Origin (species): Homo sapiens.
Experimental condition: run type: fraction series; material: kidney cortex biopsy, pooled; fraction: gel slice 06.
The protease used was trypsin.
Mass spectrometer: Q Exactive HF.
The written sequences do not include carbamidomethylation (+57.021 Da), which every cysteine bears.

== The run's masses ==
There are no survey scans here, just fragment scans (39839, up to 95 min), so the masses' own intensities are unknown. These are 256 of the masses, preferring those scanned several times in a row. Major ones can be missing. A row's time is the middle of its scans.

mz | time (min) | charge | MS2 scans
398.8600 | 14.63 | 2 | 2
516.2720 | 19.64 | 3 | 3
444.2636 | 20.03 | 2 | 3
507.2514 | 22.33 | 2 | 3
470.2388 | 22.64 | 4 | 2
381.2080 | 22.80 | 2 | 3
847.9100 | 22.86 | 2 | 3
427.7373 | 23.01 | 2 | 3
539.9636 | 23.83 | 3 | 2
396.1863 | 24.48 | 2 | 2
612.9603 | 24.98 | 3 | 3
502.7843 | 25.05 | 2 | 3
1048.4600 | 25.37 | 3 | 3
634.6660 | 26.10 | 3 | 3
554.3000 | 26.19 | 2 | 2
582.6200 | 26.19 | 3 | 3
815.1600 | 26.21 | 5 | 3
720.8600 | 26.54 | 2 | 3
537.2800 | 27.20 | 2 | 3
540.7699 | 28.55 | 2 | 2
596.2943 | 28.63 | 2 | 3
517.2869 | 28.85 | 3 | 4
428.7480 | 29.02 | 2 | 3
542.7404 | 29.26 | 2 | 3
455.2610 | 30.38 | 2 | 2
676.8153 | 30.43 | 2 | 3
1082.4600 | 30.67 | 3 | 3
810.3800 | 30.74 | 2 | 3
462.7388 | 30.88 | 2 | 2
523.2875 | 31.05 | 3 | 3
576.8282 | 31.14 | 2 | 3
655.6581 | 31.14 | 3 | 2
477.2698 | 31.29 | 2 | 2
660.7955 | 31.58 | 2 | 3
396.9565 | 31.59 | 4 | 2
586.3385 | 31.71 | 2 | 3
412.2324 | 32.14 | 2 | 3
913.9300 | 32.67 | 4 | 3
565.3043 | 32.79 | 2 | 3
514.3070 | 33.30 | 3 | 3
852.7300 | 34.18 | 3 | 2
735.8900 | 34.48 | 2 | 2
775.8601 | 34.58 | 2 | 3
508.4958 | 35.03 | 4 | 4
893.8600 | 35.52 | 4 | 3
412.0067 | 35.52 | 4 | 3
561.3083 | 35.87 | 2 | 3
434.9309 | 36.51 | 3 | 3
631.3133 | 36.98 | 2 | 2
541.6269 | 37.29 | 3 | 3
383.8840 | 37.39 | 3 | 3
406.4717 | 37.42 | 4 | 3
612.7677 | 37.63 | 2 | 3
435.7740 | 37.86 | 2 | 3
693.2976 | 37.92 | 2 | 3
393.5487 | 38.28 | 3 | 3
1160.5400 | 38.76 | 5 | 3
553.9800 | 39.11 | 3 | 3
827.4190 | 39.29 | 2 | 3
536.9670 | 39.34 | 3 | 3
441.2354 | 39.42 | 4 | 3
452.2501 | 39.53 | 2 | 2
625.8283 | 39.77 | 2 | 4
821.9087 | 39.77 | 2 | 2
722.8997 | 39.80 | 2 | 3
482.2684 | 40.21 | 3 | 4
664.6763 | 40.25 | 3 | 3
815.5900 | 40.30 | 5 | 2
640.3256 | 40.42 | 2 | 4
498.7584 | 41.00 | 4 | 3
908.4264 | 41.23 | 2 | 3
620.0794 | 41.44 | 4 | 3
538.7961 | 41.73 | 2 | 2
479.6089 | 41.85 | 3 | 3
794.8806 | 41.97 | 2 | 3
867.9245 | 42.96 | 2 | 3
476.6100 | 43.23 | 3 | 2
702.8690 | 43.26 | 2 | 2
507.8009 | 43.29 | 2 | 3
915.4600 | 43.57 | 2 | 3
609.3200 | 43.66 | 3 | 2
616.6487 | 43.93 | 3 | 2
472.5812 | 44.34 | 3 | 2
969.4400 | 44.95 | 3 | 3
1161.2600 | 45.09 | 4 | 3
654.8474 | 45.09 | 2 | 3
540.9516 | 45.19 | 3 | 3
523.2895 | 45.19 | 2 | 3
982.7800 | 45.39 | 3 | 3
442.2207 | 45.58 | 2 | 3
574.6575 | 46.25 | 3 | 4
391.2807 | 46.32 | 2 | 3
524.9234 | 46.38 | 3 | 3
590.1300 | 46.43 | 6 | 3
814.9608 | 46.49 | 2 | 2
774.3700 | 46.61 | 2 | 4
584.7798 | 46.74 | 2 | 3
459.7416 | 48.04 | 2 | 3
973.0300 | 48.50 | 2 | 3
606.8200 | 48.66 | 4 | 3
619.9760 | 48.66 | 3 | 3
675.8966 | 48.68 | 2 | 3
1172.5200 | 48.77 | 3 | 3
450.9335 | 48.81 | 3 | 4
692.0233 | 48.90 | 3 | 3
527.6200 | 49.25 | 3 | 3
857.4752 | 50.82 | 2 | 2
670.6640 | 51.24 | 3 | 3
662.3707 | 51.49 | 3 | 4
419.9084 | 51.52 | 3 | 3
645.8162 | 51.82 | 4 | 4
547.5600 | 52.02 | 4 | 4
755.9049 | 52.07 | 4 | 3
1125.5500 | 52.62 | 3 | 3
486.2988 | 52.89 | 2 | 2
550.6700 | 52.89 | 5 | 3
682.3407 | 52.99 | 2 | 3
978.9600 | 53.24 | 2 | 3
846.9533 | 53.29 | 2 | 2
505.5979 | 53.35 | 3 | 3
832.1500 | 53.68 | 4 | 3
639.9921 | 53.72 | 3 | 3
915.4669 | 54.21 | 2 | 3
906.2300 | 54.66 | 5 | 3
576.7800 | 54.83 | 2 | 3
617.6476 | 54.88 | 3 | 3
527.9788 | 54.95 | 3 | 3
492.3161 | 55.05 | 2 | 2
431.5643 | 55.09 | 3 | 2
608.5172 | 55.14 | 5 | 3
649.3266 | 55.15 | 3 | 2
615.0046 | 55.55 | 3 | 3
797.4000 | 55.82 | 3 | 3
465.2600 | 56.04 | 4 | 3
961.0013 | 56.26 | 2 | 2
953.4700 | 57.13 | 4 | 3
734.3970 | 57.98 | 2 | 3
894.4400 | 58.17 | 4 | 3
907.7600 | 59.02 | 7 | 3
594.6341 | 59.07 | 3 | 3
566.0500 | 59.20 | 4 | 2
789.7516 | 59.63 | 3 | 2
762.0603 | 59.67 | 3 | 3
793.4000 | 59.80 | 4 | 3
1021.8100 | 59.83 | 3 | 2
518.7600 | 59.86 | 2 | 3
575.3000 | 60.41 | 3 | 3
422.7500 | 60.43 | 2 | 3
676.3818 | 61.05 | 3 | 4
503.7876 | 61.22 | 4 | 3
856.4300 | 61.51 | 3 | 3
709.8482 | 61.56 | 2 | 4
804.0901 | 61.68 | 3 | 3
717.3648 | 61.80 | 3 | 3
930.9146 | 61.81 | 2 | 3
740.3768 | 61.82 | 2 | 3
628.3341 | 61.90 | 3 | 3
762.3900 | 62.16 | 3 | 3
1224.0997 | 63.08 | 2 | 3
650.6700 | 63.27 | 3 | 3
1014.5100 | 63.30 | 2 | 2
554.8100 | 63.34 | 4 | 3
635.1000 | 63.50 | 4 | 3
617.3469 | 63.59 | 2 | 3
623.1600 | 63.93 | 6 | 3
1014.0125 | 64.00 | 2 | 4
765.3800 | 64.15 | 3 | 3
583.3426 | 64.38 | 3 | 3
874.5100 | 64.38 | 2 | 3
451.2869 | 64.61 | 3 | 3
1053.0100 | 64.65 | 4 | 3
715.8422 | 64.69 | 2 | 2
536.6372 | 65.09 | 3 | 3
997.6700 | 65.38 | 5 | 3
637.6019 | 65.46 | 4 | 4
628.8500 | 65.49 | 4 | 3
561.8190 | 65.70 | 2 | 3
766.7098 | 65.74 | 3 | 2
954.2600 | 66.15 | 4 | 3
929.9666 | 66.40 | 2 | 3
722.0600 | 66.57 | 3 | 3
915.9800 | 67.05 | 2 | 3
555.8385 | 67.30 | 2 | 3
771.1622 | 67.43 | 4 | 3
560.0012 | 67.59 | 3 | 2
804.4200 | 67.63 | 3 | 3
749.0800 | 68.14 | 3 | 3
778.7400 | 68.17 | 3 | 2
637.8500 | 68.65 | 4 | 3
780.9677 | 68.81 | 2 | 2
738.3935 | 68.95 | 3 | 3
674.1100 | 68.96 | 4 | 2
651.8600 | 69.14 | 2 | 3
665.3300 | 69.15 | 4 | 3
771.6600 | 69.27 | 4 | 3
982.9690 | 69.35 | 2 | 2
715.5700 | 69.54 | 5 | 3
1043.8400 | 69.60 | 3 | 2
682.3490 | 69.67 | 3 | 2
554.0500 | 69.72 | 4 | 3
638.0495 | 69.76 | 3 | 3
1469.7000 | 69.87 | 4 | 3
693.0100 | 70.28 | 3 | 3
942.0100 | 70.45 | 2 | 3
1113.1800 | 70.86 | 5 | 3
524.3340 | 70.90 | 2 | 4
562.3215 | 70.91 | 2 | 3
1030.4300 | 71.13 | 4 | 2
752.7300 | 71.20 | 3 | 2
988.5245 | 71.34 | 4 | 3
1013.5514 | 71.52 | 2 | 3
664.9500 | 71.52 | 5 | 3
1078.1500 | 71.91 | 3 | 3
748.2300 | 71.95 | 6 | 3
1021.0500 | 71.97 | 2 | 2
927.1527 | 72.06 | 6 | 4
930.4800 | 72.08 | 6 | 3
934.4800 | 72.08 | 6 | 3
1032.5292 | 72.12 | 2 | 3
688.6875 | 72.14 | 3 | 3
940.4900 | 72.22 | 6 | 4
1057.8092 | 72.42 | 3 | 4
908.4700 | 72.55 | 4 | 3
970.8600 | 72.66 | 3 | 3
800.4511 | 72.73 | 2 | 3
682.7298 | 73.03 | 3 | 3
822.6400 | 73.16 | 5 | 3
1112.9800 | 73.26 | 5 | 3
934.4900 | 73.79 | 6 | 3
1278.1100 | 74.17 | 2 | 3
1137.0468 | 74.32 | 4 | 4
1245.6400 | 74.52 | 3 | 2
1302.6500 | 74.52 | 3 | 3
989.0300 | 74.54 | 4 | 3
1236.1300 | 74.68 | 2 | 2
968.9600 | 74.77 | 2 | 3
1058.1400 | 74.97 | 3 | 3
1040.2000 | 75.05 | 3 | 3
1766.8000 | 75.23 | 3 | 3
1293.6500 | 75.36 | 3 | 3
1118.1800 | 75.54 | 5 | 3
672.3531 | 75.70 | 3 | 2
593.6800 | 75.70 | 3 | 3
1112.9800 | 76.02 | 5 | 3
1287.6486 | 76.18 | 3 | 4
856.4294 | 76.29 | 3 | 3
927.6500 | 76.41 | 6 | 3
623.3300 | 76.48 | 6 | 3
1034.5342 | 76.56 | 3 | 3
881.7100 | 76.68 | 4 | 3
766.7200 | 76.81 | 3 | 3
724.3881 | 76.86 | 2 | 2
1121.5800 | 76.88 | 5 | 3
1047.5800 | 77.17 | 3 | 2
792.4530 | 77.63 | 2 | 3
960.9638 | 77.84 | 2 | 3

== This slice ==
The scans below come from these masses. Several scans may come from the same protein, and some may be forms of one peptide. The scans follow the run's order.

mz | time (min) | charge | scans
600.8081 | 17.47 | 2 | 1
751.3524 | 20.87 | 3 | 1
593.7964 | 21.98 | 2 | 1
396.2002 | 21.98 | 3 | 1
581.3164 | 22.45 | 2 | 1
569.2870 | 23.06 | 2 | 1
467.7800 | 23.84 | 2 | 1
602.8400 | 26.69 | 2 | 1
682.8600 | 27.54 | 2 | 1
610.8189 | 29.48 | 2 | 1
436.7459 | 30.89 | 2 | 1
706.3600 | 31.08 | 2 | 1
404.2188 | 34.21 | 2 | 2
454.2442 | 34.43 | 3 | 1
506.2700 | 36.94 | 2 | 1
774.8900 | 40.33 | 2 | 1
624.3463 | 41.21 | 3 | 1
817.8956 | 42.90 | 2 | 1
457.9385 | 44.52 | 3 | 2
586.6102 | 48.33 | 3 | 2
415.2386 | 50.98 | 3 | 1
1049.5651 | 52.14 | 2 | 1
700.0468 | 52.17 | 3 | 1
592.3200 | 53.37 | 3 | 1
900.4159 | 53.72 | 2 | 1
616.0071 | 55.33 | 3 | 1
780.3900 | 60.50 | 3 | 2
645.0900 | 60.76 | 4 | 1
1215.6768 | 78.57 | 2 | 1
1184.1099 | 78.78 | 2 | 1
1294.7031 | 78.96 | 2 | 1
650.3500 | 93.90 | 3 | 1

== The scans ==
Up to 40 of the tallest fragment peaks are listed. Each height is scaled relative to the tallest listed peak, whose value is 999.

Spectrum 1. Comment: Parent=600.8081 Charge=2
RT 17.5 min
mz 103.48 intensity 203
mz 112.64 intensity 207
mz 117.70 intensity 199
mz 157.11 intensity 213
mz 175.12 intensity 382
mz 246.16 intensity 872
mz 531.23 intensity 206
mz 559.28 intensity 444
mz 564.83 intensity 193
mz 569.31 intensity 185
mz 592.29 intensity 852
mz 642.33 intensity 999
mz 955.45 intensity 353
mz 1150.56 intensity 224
Peak annotations: [(642.33, "b6"), (246.16, "y2"), (592.29, "p-NH3^2"), (559.28, "y5"), (175.12, "y1"), (955.45, "b9"), (157.11, "y1-H2O")]
Candidate: RQGKGDSPEAR (confidence 0.90)

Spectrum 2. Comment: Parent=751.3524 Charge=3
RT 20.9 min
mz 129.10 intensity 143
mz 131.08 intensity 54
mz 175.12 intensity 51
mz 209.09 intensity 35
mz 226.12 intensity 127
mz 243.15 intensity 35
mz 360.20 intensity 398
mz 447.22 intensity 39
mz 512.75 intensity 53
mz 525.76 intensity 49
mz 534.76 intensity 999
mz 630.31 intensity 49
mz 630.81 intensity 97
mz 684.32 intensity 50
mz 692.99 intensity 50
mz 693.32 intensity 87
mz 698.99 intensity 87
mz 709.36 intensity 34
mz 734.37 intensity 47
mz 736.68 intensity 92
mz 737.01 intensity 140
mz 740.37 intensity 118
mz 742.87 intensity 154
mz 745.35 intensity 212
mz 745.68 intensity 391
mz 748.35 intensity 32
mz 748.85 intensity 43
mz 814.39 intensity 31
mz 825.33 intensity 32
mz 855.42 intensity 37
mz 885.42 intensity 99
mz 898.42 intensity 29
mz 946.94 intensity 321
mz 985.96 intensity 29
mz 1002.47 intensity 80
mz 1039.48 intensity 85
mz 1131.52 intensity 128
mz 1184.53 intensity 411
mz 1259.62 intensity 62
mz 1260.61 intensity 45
Peak annotations: [(534.76, "b11^2"), (1184.53, "y12"), (360.20, "y3"), (745.68, "p-NH3^3"), (946.94, "b20^2"), (745.35, "p-H2O^3"), (226.12, "internal PQ"), (740.37, "b8"), (885.42, "y9"), (1039.48, "b22^2"), (131.08, "a2"), (175.12, "y1"), (684.32, "b14^2"), (525.76, "b11-H2O^2"), (748.85, "b16^2 isotope"), (748.35, "b16^2"), (814.39, "y8")]
Candidate: GTP[+15.9949]GTRGPRGDP[+15.9949]GEAGPQGDQGR (confidence 0.30)

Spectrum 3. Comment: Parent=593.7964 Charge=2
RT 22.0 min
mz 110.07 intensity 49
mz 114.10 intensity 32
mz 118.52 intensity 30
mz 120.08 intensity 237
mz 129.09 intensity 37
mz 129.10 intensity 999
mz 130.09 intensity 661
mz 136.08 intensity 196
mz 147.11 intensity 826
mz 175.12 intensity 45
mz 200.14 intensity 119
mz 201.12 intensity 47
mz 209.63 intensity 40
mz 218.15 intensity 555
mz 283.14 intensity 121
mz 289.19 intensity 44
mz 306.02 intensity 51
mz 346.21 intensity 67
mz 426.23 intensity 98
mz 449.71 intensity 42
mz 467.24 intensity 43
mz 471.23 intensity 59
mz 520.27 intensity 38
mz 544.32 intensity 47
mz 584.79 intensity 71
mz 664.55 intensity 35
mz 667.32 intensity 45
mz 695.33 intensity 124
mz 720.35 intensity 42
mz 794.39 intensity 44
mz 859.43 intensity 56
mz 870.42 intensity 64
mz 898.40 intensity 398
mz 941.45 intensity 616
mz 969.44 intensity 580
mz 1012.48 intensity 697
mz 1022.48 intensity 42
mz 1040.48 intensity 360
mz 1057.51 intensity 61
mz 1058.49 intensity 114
Peak annotations: [(129.10, "y1-H2O"), (147.11, "y1"), (1012.48, "a10"), (130.09, "y1-NH3"), (941.45, "a9"), (969.44, "b9"), (218.15, "y2"), (898.40, "b8"), (1040.48, "b10"), (120.08, "immonium F"), (136.08, "immonium Y"), (283.14, "a2"), (200.14, "y2-H2O"), (584.79, "p-H2O^2"), (346.21, "y4"), (870.42, "a8"), (859.43, "y9-NH3"), (201.12, "y2-NH3"), (667.32, "b5"), (289.19, "y3"), (467.24, "b3"), (449.71, "b8^2"), (1022.48, "b10-H2O"), (720.35, "y8"), (520.27, "y6")]
Candidate: FYREASSGAAK (confidence 0.99)

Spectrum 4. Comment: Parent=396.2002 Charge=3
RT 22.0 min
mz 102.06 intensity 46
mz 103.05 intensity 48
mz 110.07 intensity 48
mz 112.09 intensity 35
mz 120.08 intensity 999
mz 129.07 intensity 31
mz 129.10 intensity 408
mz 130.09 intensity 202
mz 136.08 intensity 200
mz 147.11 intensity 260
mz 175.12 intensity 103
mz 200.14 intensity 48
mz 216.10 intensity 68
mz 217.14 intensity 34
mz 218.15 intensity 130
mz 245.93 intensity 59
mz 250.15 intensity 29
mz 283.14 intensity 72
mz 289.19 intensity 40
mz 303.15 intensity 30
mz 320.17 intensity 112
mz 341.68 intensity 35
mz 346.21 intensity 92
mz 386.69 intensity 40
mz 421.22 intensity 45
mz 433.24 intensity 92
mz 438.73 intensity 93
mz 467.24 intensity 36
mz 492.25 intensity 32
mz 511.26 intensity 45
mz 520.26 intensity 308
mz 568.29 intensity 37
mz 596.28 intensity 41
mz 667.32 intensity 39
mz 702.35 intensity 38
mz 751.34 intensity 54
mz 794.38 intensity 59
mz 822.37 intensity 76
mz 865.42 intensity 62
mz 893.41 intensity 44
The same neutral mass as scan 3, in a different charge state and at about the same time. Shared peaks include scan 3's b3, b5, y1, y2, y3 and y4.
Peak annotations: [(120.08, "immonium F"), (129.10, "y1-H2O"), (147.11, "y1"), (130.09, "y1-NH3"), (136.08, "immonium Y"), (218.15, "y2"), (438.73, "y9^2"), (346.21, "y4"), (433.24, "y5"), (283.14, "a2"), (216.10, "internal SGA"), (200.14, "y2-H2O"), (102.06, "immonium E"), (511.26, "y10-H2O^2"), (596.28, "b4"), (289.19, "y3"), (667.32, "b5"), (568.29, "a4"), (467.24, "b3"), (112.09, "immonium R-NH3"), (129.07, "internal GA")]
Candidate: FYREASSGAAK (confidence 0.99)

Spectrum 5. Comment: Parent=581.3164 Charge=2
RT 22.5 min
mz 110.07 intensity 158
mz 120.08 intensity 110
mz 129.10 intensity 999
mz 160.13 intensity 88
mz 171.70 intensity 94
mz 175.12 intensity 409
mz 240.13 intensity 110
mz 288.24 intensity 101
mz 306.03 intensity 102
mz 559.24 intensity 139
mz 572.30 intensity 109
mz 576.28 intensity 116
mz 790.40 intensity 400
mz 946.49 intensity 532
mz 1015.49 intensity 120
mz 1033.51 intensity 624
Peak annotations: [(1033.51, "y10"), (946.49, "y9"), (175.12, "y1"), (790.40, "y7"), (559.24, "y5-NH3"), (576.28, "y5"), (572.30, "p-H2O^2")]
Candidate: KSGVTIQESGR (confidence 0.99)

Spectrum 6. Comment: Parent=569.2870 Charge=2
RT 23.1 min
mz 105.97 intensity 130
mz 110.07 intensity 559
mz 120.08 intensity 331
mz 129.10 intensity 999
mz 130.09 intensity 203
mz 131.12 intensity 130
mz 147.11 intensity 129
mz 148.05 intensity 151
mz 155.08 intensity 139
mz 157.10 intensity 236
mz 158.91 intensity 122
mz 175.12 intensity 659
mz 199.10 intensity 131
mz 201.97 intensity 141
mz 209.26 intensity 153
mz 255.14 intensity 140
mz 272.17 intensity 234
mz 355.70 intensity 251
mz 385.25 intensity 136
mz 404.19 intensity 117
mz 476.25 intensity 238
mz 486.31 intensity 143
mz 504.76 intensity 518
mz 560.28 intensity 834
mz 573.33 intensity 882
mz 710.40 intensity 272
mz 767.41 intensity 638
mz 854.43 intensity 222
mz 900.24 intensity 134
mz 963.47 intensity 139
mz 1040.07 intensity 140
Peak annotations: [(573.33, "y5"), (560.28, "p-H2O^2"), (175.12, "y1"), (767.41, "y7"), (110.07, "immonium H"), (504.76, "y10^2"), (710.40, "y6"), (355.70, "y6^2"), (476.25, "y9^2"), (272.17, "y2"), (854.43, "y8"), (486.31, "y4"), (255.14, "y2-NH3"), (155.08, "internal GP"), (385.25, "y3")]
Candidate: EGPSGHSTLPR (confidence 0.99)

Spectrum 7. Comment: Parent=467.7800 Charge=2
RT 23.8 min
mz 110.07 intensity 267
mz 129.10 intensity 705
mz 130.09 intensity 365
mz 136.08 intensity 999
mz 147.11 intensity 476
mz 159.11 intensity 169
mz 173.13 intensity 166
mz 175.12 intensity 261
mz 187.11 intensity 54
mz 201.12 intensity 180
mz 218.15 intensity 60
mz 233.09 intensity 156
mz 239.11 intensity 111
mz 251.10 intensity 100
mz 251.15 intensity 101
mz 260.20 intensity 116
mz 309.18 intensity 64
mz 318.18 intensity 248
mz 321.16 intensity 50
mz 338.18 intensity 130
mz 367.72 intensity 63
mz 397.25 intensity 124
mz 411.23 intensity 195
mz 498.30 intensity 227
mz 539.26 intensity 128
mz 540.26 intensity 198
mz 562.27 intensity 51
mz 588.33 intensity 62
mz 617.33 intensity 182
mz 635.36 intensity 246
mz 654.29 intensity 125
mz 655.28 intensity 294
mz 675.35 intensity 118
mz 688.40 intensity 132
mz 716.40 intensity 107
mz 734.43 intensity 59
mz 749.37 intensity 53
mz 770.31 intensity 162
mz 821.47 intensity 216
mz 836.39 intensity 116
Peak annotations: [(129.10, "y1-H2O"), (147.11, "y1"), (130.09, "y1-NH3"), (110.07, "immonium H"), (318.18, "y5^2"), (635.36, "y5"), (498.30, "y4"), (821.47, "y7"), (411.23, "y7^2"), (201.12, "b2"), (159.11, "internal SV-CO"), (173.13, "a2"), (338.18, "b6^2"), (397.25, "y3"), (675.35, "b6"), (260.20, "y2"), (239.11, "internal HT"), (251.15, "internal HL"), (309.18, "y5-H2O^2"), (367.72, "y6^2"), (734.43, "y6"), (187.11, "internal SV")]
Candidate: LSVHTHLK (confidence 0.90)

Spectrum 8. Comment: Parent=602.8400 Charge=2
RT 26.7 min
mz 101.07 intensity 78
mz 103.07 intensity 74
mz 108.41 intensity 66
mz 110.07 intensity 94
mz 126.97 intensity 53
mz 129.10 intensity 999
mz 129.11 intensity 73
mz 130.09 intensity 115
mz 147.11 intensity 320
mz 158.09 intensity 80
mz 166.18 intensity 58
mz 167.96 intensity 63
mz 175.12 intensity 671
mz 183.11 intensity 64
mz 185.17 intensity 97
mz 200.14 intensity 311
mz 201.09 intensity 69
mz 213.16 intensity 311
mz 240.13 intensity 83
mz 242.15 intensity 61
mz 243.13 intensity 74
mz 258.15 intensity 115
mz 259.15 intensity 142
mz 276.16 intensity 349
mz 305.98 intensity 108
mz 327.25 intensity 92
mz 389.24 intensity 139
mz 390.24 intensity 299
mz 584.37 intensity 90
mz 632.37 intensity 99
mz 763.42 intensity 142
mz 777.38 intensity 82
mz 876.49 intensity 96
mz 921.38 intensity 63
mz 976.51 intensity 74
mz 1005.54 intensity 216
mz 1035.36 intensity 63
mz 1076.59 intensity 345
Peak annotations: [(175.12, "y1"), (1076.59, "y9"), (200.14, "b2"), (1005.54, "y8"), (763.42, "y6"), (632.37, "y5"), (876.49, "y7"), (158.09, "y1-NH3"), (129.11, "immonium R"), (183.11, "b2-NH3")]
Candidate: KAEIMESIKR (confidence 0.99)

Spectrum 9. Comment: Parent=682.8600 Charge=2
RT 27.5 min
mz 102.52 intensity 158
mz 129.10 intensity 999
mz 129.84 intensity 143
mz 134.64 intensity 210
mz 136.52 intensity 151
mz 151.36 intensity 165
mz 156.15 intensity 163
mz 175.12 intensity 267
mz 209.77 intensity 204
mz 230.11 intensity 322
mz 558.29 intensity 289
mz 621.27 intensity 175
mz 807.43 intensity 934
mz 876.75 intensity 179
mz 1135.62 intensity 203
Peak annotations: [(807.43, "y7"), (230.11, "b2"), (558.29, "b5"), (175.12, "y1"), (1135.62, "y10")]
Candidate: TQAKEPGTYTLR (confidence 0.90)

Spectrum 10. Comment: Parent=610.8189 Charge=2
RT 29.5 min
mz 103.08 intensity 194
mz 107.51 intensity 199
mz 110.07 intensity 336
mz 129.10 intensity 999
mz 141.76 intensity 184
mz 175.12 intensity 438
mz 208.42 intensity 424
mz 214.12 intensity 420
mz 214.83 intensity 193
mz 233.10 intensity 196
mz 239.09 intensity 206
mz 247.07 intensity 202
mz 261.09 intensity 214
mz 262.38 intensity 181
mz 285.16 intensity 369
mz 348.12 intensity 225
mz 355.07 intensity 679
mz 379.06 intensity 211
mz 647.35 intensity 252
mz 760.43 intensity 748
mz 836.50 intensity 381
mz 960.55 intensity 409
Peak annotations: [(760.43, "y6"), (175.12, "y1"), (960.55, "y8"), (647.35, "y5"), (348.12, "b3"), (261.09, "b2"), (233.10, "a2")]
Candidate: MESILSKEQR (confidence 0.99)

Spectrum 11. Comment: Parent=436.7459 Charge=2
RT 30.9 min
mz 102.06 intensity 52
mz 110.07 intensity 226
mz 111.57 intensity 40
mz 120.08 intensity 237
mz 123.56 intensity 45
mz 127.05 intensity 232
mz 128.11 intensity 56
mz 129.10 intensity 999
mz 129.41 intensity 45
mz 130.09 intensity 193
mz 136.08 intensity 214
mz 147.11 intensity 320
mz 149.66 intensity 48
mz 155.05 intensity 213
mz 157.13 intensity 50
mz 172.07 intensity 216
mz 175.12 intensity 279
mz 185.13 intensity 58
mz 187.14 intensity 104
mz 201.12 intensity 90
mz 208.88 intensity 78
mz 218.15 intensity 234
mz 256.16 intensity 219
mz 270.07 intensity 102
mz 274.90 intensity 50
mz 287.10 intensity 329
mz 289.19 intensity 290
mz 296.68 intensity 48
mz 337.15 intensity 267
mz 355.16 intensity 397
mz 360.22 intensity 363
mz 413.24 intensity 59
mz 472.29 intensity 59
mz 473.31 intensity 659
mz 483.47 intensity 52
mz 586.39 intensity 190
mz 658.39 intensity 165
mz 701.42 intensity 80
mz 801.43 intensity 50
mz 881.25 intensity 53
Peak annotations: [(129.10, "y1-H2O"), (473.31, "y5"), (360.22, "y4"), (287.10, "b3"), (147.11, "y1"), (289.19, "y3"), (218.15, "y2"), (256.16, "internal IAA"), (172.07, "b2"), (155.05, "b2-NH3"), (130.09, "y1-NH3"), (586.39, "y6"), (270.07, "b3-NH3"), (201.12, "y2-NH3"), (701.42, "y7"), (413.24, "internal DIIA"), (185.13, "internal IA"), (157.13, "internal IA-CO")]
Candidate: GNDIIAAAK (confidence 0.99)

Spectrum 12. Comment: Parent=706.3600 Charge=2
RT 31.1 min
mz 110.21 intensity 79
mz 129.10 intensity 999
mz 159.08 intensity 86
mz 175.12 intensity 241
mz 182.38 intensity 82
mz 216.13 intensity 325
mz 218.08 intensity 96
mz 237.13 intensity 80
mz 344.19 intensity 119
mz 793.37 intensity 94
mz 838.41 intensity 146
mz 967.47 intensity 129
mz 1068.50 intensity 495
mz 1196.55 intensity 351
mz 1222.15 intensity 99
Peak annotations: [(1068.50, "y8"), (1196.55, "y9"), (216.13, "b2"), (175.12, "y1"), (838.41, "y6"), (967.47, "y7"), (344.19, "b3")]
Candidate: SKQTECLNYIR (confidence 0.90)

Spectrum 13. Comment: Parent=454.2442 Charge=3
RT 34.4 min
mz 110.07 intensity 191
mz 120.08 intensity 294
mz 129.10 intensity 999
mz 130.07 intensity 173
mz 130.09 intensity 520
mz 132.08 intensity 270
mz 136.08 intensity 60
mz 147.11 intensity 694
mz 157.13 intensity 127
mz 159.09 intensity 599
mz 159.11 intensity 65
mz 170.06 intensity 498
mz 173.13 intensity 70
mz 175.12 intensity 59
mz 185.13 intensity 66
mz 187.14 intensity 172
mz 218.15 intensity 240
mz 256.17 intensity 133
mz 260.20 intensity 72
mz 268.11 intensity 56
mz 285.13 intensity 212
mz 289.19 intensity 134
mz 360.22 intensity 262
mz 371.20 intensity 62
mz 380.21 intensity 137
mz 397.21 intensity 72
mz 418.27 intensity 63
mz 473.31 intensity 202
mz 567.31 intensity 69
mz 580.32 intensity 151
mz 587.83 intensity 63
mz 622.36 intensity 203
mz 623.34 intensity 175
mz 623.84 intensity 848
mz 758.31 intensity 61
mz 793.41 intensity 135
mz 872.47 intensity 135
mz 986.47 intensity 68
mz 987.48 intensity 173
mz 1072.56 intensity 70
Compared with scan 11, this peptide measures about 488.23 Da heavier. The peaks in common include that scan's y1, y2, y3, y4 and y5.
Peak annotations: [(129.10, "y1-H2O"), (147.11, "y1"), (159.09, "immonium W"), (130.09, "y1-NH3"), (360.22, "y4"), (218.15, "y2"), (473.31, "y5"), (289.19, "y3"), (256.17, "internal IAA"), (587.83, "y12^2"), (758.31, "b7-NH3")]
Candidate: WSSKGNDIIAAAK (confidence 0.99)

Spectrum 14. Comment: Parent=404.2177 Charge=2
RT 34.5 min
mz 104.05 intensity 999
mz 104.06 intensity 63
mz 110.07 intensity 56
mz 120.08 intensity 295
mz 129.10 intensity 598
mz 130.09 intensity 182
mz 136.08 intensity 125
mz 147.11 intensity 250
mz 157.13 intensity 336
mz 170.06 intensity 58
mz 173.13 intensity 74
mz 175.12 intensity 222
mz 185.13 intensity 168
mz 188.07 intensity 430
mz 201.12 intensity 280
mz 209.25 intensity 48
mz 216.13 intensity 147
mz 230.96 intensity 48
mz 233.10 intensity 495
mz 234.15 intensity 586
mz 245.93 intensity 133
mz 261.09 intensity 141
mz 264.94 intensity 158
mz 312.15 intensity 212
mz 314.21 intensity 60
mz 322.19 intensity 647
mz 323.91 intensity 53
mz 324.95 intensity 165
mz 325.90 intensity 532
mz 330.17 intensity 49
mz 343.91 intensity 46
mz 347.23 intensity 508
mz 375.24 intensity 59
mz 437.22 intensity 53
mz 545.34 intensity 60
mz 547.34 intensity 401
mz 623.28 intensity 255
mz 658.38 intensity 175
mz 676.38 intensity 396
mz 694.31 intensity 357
Relative to scan 10, this peptide measures about 413.20 Da lighter. Recurring here: that scan's b2. Moved by the same mass: scan 10's y5 to 234.15 (y2 here), y6 to 347.23 (y3 here), y8 to 547.34 (y5 here).
Peak annotations: [(104.05, "immonium M"), (129.10, "y1-H2O"), (234.15, "y2"), (347.23, "y3"), (233.10, "a2"), (547.34, "y5"), (676.38, "y6"), (201.12, "internal SI"), (147.11, "y1"), (312.15, "internal ESI-H2O"), (130.09, "y1-NH3"), (658.38, "y6-H2O"), (216.13, "y2-H2O"), (261.09, "b2"), (173.13, "internal SI-CO"), (314.21, "internal SIL"), (330.17, "internal ESI")]
Candidate: MESILSK (confidence 0.99)

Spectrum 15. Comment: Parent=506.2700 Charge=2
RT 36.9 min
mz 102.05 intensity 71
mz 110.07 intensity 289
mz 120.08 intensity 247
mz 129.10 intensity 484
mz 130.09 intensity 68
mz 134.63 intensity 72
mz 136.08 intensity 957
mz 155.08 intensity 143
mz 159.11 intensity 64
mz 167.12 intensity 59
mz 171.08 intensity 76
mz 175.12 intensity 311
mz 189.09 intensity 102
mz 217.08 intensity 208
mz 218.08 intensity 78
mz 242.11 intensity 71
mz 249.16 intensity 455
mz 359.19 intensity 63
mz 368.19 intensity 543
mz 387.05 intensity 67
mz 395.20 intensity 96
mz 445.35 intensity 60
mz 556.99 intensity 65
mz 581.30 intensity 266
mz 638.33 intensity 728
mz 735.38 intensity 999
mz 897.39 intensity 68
Peak annotations: [(735.38, "y7"), (136.08, "immonium Y"), (638.33, "y6"), (368.19, "y7^2"), (249.16, "a2"), (175.12, "y1"), (581.30, "y5"), (155.08, "internal PG"), (395.20, "y3"), (242.11, "internal PGS"), (359.19, "y7-H2O^2")]
Candidate: LYPGSVYGR (confidence 0.80)

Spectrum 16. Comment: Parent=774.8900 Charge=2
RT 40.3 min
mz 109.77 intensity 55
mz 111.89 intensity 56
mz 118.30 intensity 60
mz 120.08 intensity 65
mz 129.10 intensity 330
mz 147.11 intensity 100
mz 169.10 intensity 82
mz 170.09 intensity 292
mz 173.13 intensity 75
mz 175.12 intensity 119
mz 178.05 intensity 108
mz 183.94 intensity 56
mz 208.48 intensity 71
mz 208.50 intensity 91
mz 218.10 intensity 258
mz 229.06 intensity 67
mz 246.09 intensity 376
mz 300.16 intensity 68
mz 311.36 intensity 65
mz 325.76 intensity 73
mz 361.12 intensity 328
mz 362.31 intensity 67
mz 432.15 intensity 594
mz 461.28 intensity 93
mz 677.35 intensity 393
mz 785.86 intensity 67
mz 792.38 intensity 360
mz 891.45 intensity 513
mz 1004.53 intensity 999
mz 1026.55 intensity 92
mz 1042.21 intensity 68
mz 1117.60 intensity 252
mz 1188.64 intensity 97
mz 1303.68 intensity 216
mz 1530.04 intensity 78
Peak annotations: [(1004.53, "y9"), (432.15, "b4"), (891.45, "y8"), (677.35, "y6"), (246.09, "b2"), (792.38, "y7"), (361.12, "b3"), (218.10, "a2"), (1117.60, "y10"), (1303.68, "y12"), (175.12, "y1"), (1188.64, "y11"), (461.28, "y4"), (300.16, "internal DAI"), (229.06, "b2-NH3")]
Candidate: NMDAIIVDSEKTGR (confidence 0.99)

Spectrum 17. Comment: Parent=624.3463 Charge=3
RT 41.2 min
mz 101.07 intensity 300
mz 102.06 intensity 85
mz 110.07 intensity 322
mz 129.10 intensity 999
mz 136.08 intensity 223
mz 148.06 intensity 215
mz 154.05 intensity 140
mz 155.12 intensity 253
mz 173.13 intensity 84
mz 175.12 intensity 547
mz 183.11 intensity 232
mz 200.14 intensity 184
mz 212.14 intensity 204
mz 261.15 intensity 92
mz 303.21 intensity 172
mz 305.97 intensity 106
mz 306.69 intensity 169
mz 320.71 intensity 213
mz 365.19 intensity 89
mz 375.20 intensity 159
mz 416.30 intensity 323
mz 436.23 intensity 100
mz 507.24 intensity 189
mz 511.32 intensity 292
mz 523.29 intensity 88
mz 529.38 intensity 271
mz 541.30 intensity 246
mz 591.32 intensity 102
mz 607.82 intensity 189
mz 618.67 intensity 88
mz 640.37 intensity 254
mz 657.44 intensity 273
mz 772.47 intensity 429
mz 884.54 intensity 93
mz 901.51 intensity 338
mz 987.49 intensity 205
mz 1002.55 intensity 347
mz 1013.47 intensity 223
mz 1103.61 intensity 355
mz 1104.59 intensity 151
Peak annotations: [(175.12, "y1"), (772.47, "y6"), (1103.61, "y9"), (1002.55, "y8"), (901.51, "y7"), (416.30, "y3"), (101.07, "immonium Q"), (657.44, "y5"), (529.38, "y4"), (155.12, "a2"), (541.30, "b5"), (183.11, "b2"), (320.71, "y5-NH3^2"), (607.82, "y10-NH3^2"), (200.14, "y3-NH3^2"), (303.21, "y2"), (618.67, "p-NH3^3"), (523.29, "b5-H2O"), (102.06, "immonium E")]
Candidate: [+26.0157]-VGKETVQTTEDQILKR (confidence 0.90)

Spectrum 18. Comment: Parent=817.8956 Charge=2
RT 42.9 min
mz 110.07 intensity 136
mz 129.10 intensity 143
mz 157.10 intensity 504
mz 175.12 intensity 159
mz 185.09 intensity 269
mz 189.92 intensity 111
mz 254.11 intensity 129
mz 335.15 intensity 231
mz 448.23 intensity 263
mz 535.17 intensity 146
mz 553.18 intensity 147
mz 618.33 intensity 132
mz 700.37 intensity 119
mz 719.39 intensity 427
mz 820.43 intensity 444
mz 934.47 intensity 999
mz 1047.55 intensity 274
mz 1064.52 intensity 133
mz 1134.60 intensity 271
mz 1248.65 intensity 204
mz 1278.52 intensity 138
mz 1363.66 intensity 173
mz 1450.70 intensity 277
Peak annotations: [(934.47, "y8"), (157.10, "a2"), (820.43, "y7"), (719.39, "y6"), (1450.70, "y13"), (1047.55, "y9"), (1134.60, "y10"), (185.09, "b2"), (448.23, "y3"), (335.15, "y2"), (1248.65, "y11"), (1363.66, "y12"), (175.12, "y1"), (618.33, "y5"), (254.11, "b3-H2O")]
Candidate: SPSDNSLNTTGIICR (confidence 0.99)

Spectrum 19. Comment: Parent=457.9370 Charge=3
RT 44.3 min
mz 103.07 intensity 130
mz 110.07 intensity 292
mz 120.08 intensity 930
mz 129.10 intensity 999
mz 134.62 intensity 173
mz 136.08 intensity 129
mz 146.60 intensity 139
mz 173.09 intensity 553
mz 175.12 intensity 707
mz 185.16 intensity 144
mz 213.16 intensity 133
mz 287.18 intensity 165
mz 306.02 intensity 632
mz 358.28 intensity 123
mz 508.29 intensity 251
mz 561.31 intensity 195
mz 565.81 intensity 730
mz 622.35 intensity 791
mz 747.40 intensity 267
Peak annotations: [(622.35, "y10^2"), (565.81, "y9^2"), (175.12, "y1"), (508.29, "y8^2"), (287.18, "y4^2")]
Candidate: KLDLISELRER (confidence 0.99)

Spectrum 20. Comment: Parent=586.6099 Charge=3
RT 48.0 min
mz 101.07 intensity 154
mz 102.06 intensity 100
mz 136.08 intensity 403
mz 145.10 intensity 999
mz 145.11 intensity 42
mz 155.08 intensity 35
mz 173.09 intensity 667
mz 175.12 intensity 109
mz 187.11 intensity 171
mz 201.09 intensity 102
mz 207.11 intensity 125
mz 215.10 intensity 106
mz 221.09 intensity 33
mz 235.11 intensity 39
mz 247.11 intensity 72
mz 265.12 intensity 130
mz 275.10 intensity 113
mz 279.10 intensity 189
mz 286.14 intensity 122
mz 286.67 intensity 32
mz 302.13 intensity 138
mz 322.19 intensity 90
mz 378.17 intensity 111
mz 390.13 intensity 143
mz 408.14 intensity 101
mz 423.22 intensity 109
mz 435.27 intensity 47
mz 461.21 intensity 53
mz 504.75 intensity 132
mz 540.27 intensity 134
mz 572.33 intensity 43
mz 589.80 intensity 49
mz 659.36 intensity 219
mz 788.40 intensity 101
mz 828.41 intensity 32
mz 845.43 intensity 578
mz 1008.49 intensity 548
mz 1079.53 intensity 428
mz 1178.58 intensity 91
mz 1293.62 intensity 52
Peak annotations: [(145.10, "a2"), (173.09, "b2"), (845.43, "y7"), (1008.49, "y8"), (1079.53, "y9"), (136.08, "immonium Y"), (659.36, "y5"), (279.10, "internal YD"), (187.11, "internal DV-CO"), (390.13, "internal EYD-H2O"), (302.13, "b3"), (540.27, "y9^2"), (504.75, "y8^2"), (207.11, "internal AY-CO"), (286.14, "internal DVA"), (378.17, "internal YDV"), (423.22, "y7^2"), (175.12, "y1"), (215.10, "internal DV"), (201.09, "internal AE"), (408.14, "internal EYD"), (788.40, "y6"), (102.06, "immonium E"), (1178.58, "y10"), (322.19, "y2"), (1293.62, "y11"), (589.80, "y10^2"), (435.27, "y3"), (572.33, "y4"), (235.11, "internal AY"), (155.08, "b2-H2O"), (221.09, "internal YG"), (286.67, "y4^2"), (828.41, "y7-NH3")]
Candidate: TAEYDVAYGESHLFR (confidence 0.99)

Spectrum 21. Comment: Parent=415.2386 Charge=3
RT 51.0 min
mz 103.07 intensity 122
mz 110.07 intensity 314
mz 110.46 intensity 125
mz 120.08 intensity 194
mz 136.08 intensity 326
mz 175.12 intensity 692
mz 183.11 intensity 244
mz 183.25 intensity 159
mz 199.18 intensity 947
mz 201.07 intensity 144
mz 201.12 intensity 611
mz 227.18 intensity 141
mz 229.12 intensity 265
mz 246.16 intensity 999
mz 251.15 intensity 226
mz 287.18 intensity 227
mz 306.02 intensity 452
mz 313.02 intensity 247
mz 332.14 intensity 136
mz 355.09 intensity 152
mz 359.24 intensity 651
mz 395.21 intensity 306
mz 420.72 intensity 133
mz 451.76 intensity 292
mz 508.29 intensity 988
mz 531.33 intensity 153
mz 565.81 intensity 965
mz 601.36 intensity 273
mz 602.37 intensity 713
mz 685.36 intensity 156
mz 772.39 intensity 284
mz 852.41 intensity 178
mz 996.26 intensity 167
Compared with scan 19, this peptide measures about 128.10 Da lighter. Shared peaks include that scan's y1, y4^2, y8^2 and y9^2.
Peak annotations: [(508.29, "y8^2"), (565.81, "y9^2"), (175.12, "y1"), (201.12, "a2"), (395.21, "y6^2"), (451.76, "y7^2"), (772.39, "y6-NH3"), (229.12, "b2"), (287.18, "y4^2"), (685.36, "y5-NH3")]
Candidate: LDLISELRER (confidence 0.99)

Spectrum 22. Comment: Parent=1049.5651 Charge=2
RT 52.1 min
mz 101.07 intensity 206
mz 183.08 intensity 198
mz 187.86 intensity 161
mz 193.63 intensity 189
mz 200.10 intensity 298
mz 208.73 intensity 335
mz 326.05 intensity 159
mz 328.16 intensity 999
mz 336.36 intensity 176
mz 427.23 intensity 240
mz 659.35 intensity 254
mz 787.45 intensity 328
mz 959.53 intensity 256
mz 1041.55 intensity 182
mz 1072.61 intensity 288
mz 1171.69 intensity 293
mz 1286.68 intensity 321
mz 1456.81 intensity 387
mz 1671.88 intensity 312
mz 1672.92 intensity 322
Peak annotations: [(328.16, "b3"), (1456.81, "y14"), (787.45, "y7"), (1286.68, "y12"), (1671.88, "y16"), (200.10, "b2"), (1171.69, "y11"), (1072.61, "y10"), (959.53, "y9"), (659.35, "y6"), (427.23, "b4"), (101.07, "immonium Q"), (183.08, "b2-NH3")]
Candidate: AQQVSQGLDVLTAKVENAAR (confidence 0.99)

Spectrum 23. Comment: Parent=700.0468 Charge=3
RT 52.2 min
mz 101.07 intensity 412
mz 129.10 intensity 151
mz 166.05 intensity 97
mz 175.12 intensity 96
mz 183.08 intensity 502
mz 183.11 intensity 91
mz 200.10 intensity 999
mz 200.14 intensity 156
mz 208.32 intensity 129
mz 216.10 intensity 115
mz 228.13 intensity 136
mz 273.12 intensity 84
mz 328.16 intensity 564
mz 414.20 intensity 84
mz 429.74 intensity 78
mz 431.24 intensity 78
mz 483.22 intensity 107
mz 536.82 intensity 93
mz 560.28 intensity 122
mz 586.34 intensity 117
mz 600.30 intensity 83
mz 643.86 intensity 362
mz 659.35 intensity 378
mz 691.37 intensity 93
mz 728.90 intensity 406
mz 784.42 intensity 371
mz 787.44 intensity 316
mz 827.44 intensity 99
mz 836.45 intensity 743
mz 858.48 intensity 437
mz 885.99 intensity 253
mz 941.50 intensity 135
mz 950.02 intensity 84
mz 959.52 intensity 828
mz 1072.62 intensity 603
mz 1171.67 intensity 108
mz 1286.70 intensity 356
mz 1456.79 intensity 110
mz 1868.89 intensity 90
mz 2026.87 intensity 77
The same neutral mass as scan 22, in a different charge state and at about the same time. The peaks in common include that scan's b3, y6, y7, y9, y10, y11, y12 and y14.
Peak annotations: [(200.10, "b2"), (959.52, "y9"), (836.45, "y16^2"), (1072.62, "y10"), (328.16, "b3"), (183.08, "b2-NH3"), (858.48, "y8"), (101.07, "immonium Q"), (728.90, "y14^2"), (659.35, "y6"), (784.42, "y15-NH3^2"), (643.86, "y12^2"), (1286.70, "y12"), (787.44, "y7"), (885.99, "y17^2"), (200.14, "internal AK"), (228.13, "internal QV"), (941.50, "y9-H2O"), (560.28, "y5"), (586.34, "y11^2"), (216.10, "internal SQ"), (1456.79, "y14"), (1171.67, "y11"), (827.44, "y16-H2O^2"), (175.12, "y1"), (536.82, "y10^2"), (273.12, "internal SQG"), (414.20, "y4-NH3"), (950.02, "y18^2"), (429.74, "y8^2"), (431.24, "y4")]
Candidate: AQQVSQGLDVLTAKVENAAR (confidence 0.99)

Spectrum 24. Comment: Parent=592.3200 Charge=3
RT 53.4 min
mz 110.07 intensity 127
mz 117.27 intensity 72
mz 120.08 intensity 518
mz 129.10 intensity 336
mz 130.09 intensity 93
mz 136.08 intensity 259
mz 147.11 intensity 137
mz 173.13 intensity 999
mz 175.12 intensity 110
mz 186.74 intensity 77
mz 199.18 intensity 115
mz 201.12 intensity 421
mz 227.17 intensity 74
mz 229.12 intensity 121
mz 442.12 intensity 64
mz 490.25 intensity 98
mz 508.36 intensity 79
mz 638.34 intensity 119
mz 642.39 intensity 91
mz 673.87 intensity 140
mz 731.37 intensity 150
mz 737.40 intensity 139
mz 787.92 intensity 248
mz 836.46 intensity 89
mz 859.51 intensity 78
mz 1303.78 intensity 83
Peak annotations: [(173.13, "a2"), (201.12, "b2"), (129.10, "y1-H2O"), (787.92, "y14^2"), (731.37, "y13^2"), (673.87, "y12^2"), (147.11, "y1"), (229.12, "internal LD"), (638.34, "y11^2"), (199.18, "internal LL-CO"), (490.25, "y4"), (130.09, "y1-NH3"), (859.51, "y7"), (227.17, "internal LL")]
Candidate: SLLDASEEAIKKDLDK (confidence 0.90)

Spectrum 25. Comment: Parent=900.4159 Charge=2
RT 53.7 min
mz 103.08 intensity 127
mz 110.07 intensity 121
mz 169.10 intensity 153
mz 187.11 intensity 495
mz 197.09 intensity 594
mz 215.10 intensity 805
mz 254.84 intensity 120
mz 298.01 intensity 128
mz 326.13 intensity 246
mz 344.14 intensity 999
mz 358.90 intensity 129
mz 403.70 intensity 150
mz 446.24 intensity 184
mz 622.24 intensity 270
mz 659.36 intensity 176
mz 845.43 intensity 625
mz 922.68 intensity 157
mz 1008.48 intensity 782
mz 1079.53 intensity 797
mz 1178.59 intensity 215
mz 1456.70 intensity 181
Compared with scan 20, this peptide measures about 42.01 Da heavier. Shared peaks include that scan's y5, y7, y8, y9 and y10. Shifted by that mass: scan 20's b2 to 215.10, b3 to 344.14.
Peak annotations: [(344.14, "b3"), (215.10, "b2"), (1079.53, "y9"), (1008.48, "y8"), (845.43, "y7"), (197.09, "b2-H2O"), (187.11, "a2"), (622.24, "b5"), (326.13, "b3-H2O"), (1178.59, "y10"), (1456.70, "y12"), (659.36, "y5"), (110.07, "immonium H")]
Candidate: [+42.0106]-TAEYDVAYGESHLFR (confidence 0.85)

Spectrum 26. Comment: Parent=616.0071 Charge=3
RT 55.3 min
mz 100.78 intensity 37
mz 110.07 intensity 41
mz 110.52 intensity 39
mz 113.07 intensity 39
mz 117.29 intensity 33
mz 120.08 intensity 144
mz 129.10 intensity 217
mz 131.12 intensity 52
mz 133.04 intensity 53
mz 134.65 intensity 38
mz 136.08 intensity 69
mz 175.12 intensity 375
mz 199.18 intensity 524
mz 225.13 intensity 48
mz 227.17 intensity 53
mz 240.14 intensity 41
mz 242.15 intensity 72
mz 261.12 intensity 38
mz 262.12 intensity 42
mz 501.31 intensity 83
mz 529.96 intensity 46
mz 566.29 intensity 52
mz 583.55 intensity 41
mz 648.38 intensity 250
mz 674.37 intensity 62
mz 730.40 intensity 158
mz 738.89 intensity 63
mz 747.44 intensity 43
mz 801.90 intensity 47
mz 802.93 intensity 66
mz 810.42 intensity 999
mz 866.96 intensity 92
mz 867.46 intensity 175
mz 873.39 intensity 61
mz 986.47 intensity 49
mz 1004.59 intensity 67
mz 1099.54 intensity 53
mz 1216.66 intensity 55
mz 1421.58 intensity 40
Peak annotations: [(810.42, "y14^2"), (199.18, "a2"), (175.12, "y1"), (648.38, "y5"), (867.46, "y15^2 isotope"), (730.40, "y13^2"), (120.08, "immonium F"), (866.96, "y15^2"), (501.31, "y4"), (1004.59, "y9"), (1216.66, "y11"), (133.04, "immonium C(cam)"), (1099.54, "b10"), (227.17, "b2"), (986.47, "b9"), (801.90, "y14-NH3^2"), (747.44, "y6")]
Candidate: LICSRPDSGLVFNVLR (confidence 0.99)

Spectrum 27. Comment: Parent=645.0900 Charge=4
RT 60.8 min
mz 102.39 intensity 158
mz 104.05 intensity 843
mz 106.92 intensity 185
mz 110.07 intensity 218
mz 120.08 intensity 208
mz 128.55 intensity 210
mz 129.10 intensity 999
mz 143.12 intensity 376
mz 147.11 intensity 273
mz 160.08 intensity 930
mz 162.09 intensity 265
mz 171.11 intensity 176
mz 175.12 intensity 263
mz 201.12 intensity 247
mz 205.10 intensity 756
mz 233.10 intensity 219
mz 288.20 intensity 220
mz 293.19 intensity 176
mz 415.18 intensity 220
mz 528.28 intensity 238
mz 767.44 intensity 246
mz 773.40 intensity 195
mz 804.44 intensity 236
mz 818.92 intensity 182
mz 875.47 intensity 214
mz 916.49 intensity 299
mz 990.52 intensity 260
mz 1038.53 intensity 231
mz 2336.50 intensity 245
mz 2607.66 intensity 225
Peak annotations: [(129.10, "y1-H2O"), (104.05, "immonium M"), (205.10, "a2"), (916.49, "y17^2"), (147.11, "y1"), (990.52, "y9"), (804.44, "y7"), (1038.53, "y19^2"), (415.18, "internal VDEA"), (233.10, "b2"), (875.47, "y8")]
Candidate: MTGLVDEAIDTKSLLDASEEAIKK (confidence 0.90)

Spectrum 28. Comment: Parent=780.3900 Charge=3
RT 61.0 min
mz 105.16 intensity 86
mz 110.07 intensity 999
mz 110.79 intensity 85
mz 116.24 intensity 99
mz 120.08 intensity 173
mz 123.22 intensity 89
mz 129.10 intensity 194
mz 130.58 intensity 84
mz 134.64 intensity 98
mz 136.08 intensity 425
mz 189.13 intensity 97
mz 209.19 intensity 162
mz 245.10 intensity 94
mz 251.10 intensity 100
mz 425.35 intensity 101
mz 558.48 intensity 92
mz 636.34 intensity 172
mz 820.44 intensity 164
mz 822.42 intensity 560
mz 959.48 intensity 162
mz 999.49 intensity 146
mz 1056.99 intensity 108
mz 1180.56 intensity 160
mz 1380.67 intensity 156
Peak annotations: [(110.07, "immonium H"), (822.42, "y6"), (136.08, "immonium Y"), (120.08, "immonium F"), (636.34, "y5"), (959.48, "y7"), (1180.56, "b9"), (1380.67, "b11"), (999.49, "y15^2"), (1056.99, "y16^2")]
Candidate: LLDQYREFDSLHWFQSVR (confidence 0.90)

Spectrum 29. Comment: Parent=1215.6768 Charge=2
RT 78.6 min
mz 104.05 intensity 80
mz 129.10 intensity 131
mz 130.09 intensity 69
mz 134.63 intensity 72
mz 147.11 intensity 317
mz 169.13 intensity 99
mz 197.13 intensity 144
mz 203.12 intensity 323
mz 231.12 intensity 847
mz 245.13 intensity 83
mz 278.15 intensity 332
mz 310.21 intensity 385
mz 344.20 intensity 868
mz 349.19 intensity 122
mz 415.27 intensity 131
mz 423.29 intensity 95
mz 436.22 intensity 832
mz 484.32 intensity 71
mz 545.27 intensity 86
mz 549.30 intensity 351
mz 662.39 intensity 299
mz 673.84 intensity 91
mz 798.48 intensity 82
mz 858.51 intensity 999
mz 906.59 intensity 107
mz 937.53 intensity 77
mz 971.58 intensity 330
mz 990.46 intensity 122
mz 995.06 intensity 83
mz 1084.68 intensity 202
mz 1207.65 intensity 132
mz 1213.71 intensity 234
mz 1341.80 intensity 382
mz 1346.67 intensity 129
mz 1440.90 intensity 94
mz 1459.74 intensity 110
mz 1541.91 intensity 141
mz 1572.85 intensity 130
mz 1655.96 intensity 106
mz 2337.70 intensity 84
Peak annotations: [(858.51, "y8"), (344.20, "b3"), (231.12, "b2"), (436.22, "y4"), (310.21, "internal LPV"), (1341.80, "y12"), (549.30, "y5"), (278.15, "y2"), (971.58, "y9"), (203.12, "a2"), (147.11, "y1"), (662.39, "y6"), (1213.71, "y11"), (1084.68, "y10"), (197.13, "internal PV"), (1541.91, "y14"), (129.10, "y1-H2O"), (1572.85, "b14"), (1346.67, "b12"), (349.19, "y3"), (990.46, "b9"), (1459.74, "b13"), (1655.96, "y15"), (169.13, "internal PV-CO"), (423.29, "internal LLPV"), (1440.90, "y13"), (673.84, "b12^2"), (245.13, "internal ML"), (104.05, "immonium M"), (937.53, "y17^2"), (130.09, "y1-NH3")]
Candidate: VMLVNSMNTVKELLPVLISAMK (confidence 0.99)

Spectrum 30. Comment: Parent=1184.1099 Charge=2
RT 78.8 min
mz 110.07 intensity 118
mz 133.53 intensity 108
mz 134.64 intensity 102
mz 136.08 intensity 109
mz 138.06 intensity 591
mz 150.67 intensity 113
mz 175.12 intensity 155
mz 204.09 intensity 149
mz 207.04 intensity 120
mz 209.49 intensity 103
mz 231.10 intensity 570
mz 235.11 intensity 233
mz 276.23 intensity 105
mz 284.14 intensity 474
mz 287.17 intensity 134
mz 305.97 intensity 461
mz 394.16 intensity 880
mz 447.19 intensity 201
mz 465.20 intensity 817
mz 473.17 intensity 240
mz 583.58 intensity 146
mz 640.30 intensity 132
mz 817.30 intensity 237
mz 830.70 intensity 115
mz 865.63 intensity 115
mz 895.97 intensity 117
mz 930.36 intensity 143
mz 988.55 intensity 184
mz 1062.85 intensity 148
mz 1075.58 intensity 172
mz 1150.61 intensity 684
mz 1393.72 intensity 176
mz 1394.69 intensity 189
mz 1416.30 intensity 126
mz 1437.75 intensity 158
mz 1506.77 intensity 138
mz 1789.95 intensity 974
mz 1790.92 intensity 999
Peak annotations: [(1789.95, "y15"), (394.16, "b3"), (465.20, "b4"), (1150.61, "y10"), (231.10, "b2"), (284.14, "internal PW"), (235.11, "internal YA"), (447.19, "b4-H2O"), (1393.72, "y12"), (175.12, "y1"), (1506.77, "y13"), (136.08, "immonium Y")]
Candidate: TEYAIPWLNEPSFVFADVIR (confidence 0.90)

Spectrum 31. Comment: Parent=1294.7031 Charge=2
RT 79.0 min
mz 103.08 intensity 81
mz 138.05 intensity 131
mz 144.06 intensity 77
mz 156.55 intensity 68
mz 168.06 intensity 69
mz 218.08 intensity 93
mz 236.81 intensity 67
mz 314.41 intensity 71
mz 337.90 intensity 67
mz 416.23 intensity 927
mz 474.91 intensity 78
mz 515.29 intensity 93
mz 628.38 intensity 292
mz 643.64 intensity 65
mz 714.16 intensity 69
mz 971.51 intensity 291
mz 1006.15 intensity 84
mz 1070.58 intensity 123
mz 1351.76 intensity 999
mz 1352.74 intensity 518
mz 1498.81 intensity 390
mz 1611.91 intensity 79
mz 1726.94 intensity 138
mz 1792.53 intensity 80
Peak annotations: [(1351.76, "y13"), (416.23, "y4"), (1498.81, "y14"), (628.38, "y6"), (971.51, "y9"), (1726.94, "y16"), (1070.58, "y10"), (515.29, "y5"), (1611.91, "y15")]
Candidate: LYGSTLNIDLFPALVVEDLVPGSR (confidence 0.90)

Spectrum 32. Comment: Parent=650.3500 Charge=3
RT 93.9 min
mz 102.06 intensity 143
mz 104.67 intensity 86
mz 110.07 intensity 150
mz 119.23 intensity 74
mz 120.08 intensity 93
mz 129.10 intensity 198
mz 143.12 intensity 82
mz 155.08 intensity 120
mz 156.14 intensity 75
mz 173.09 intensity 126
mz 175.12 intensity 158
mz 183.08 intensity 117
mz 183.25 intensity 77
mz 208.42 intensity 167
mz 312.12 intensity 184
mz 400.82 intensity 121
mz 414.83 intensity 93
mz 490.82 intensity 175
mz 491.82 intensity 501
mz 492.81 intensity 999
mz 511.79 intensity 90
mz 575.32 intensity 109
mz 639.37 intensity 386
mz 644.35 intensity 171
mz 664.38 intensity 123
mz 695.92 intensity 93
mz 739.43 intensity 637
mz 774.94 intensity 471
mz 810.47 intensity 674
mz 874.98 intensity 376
Peak annotations: [(810.47, "y15^2"), (739.43, "y13^2"), (774.94, "y14^2"), (639.37, "y11^2"), (874.98, "y16^2"), (312.12, "b3-H2O"), (644.35, "p-H2O^3"), (175.12, "y1"), (102.06, "a1"), (173.09, "a2"), (664.38, "y6"), (183.08, "b2-H2O"), (575.32, "y10^2"), (120.08, "immonium F"), (695.92, "y12^2")]
Candidate: EAEAASIKIRTDAGFTLR (confidence 0.90)

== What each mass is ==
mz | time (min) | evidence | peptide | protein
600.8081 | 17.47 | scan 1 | RQGKGDSPEAR | VCL
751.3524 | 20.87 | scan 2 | GTP[+15.9949]GTRGPRGDP[+15.9949]GEAGPQGDQGR (only a guess) | COL6A1, if the peptide is right
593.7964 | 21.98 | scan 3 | FYREASSGAAK | COL6A1
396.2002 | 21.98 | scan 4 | FYREASSGAAK | COL6A1
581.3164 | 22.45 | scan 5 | KSGVTIQESGR | a variant or close relative of SYNPO2
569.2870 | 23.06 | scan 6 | EGPSGHSTLPR | TNS2
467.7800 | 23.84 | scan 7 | LSVHTHLK | WASHC4
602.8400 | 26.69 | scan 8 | KAEIMESIKR | SMC1A
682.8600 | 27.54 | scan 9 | TQAKEPGTYTLR | TRAPPC10
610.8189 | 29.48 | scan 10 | MESILSKEQR | WASHC4
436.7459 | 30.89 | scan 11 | GNDIIAAAK | VCL
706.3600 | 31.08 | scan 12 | SKQTECLNYIR | SEMA4D
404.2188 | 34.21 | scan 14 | MESILSK | WASHC4
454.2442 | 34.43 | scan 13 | WSSKGNDIIAAAK | VCL
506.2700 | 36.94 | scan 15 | LYPGSVYGR (uncertain) | SMC1A, if the peptide is right
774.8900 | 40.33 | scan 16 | NMDAIIVDSEKTGR | SMC1A
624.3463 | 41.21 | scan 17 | [+26.0157]-VGKETVQTTEDQILKR | VCL
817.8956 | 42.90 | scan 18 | SPSDNSLNTTGIICR | TRAPPC10
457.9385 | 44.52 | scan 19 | KLDLISELRER | WASHC4
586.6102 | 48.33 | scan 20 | TAEYDVAYGESHLFR | COL6A1
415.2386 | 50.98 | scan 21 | LDLISELRER | WASHC4
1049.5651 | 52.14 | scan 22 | AQQVSQGLDVLTAKVENAAR | VCL
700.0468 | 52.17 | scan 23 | AQQVSQGLDVLTAKVENAAR | VCL
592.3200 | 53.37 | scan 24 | SLLDASEEAIKKDLDK | VCL
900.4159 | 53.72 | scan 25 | [+42.0106]-TAEYDVAYGESHLFR | COL6A1
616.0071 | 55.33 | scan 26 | LICSRPDSGLVFNVLR | SEMA4D
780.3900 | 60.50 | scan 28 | LLDQYREFDSLHWFQSVR | WASHC4
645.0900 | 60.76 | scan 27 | MTGLVDEAIDTKSLLDASEEAIKK | VCL
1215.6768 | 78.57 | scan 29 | VMLVNSMNTVKELLPVLISAMK | VCL
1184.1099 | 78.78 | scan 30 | TEYAIPWLNEPSFVFADVIR | SEMA4D
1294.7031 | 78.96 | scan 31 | LYGSTLNIDLFPALVVEDLVPGSR | PXDN
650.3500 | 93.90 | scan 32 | EAEAASIKIRTDAGFTLR | VCL

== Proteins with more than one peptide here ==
- Scans 1, 11, 13, 17, 22, 23, 24, 27, 29 and 32: 9 peptides of Vinculin (VCL, P18206). These scans cover residues 57-72, 189-210, 353-372, 450-460, 709-736, 980-992 and 1108-1125 of its 1134 residues.
- Scans 3, 4, 20 and 25: 2 peptides of Collagen alpha-1(VI) chain (COL6A1, P12109). These scans cover residues 926-936 and 991-1005 of its 1028 residues. Scan 2 may belong here too.
- Scans 7, 10, 14, 19, 21 and 28: 6 peptides of WASH complex subunit 4 (WASHC4, Q2M389). These scans cover residues 416-425, 586-596, 686-693 and 1060-1077 of its 1173 residues.
- Scans 8 and 16: 2 peptides of Structural maintenance of chromosomes protein 1A (SMC1A, Q14683). These scans cover residues 500-509 and 541-554 of its 1233 residues. Scan 15 may belong here too.
- Scans 9 and 18: 2 peptides of Trafficking protein particle complex subunit 10 (TRAPPC10, P48553). These scans cover residues 683-697 and 745-756 of its 1259 residues.
- Scans 12, 26 and 30: 3 peptides of Semaphorin-4D (SEMA4D, Q92854). These scans cover residues 103-113, 199-218 and 279-294 of its 862 residues.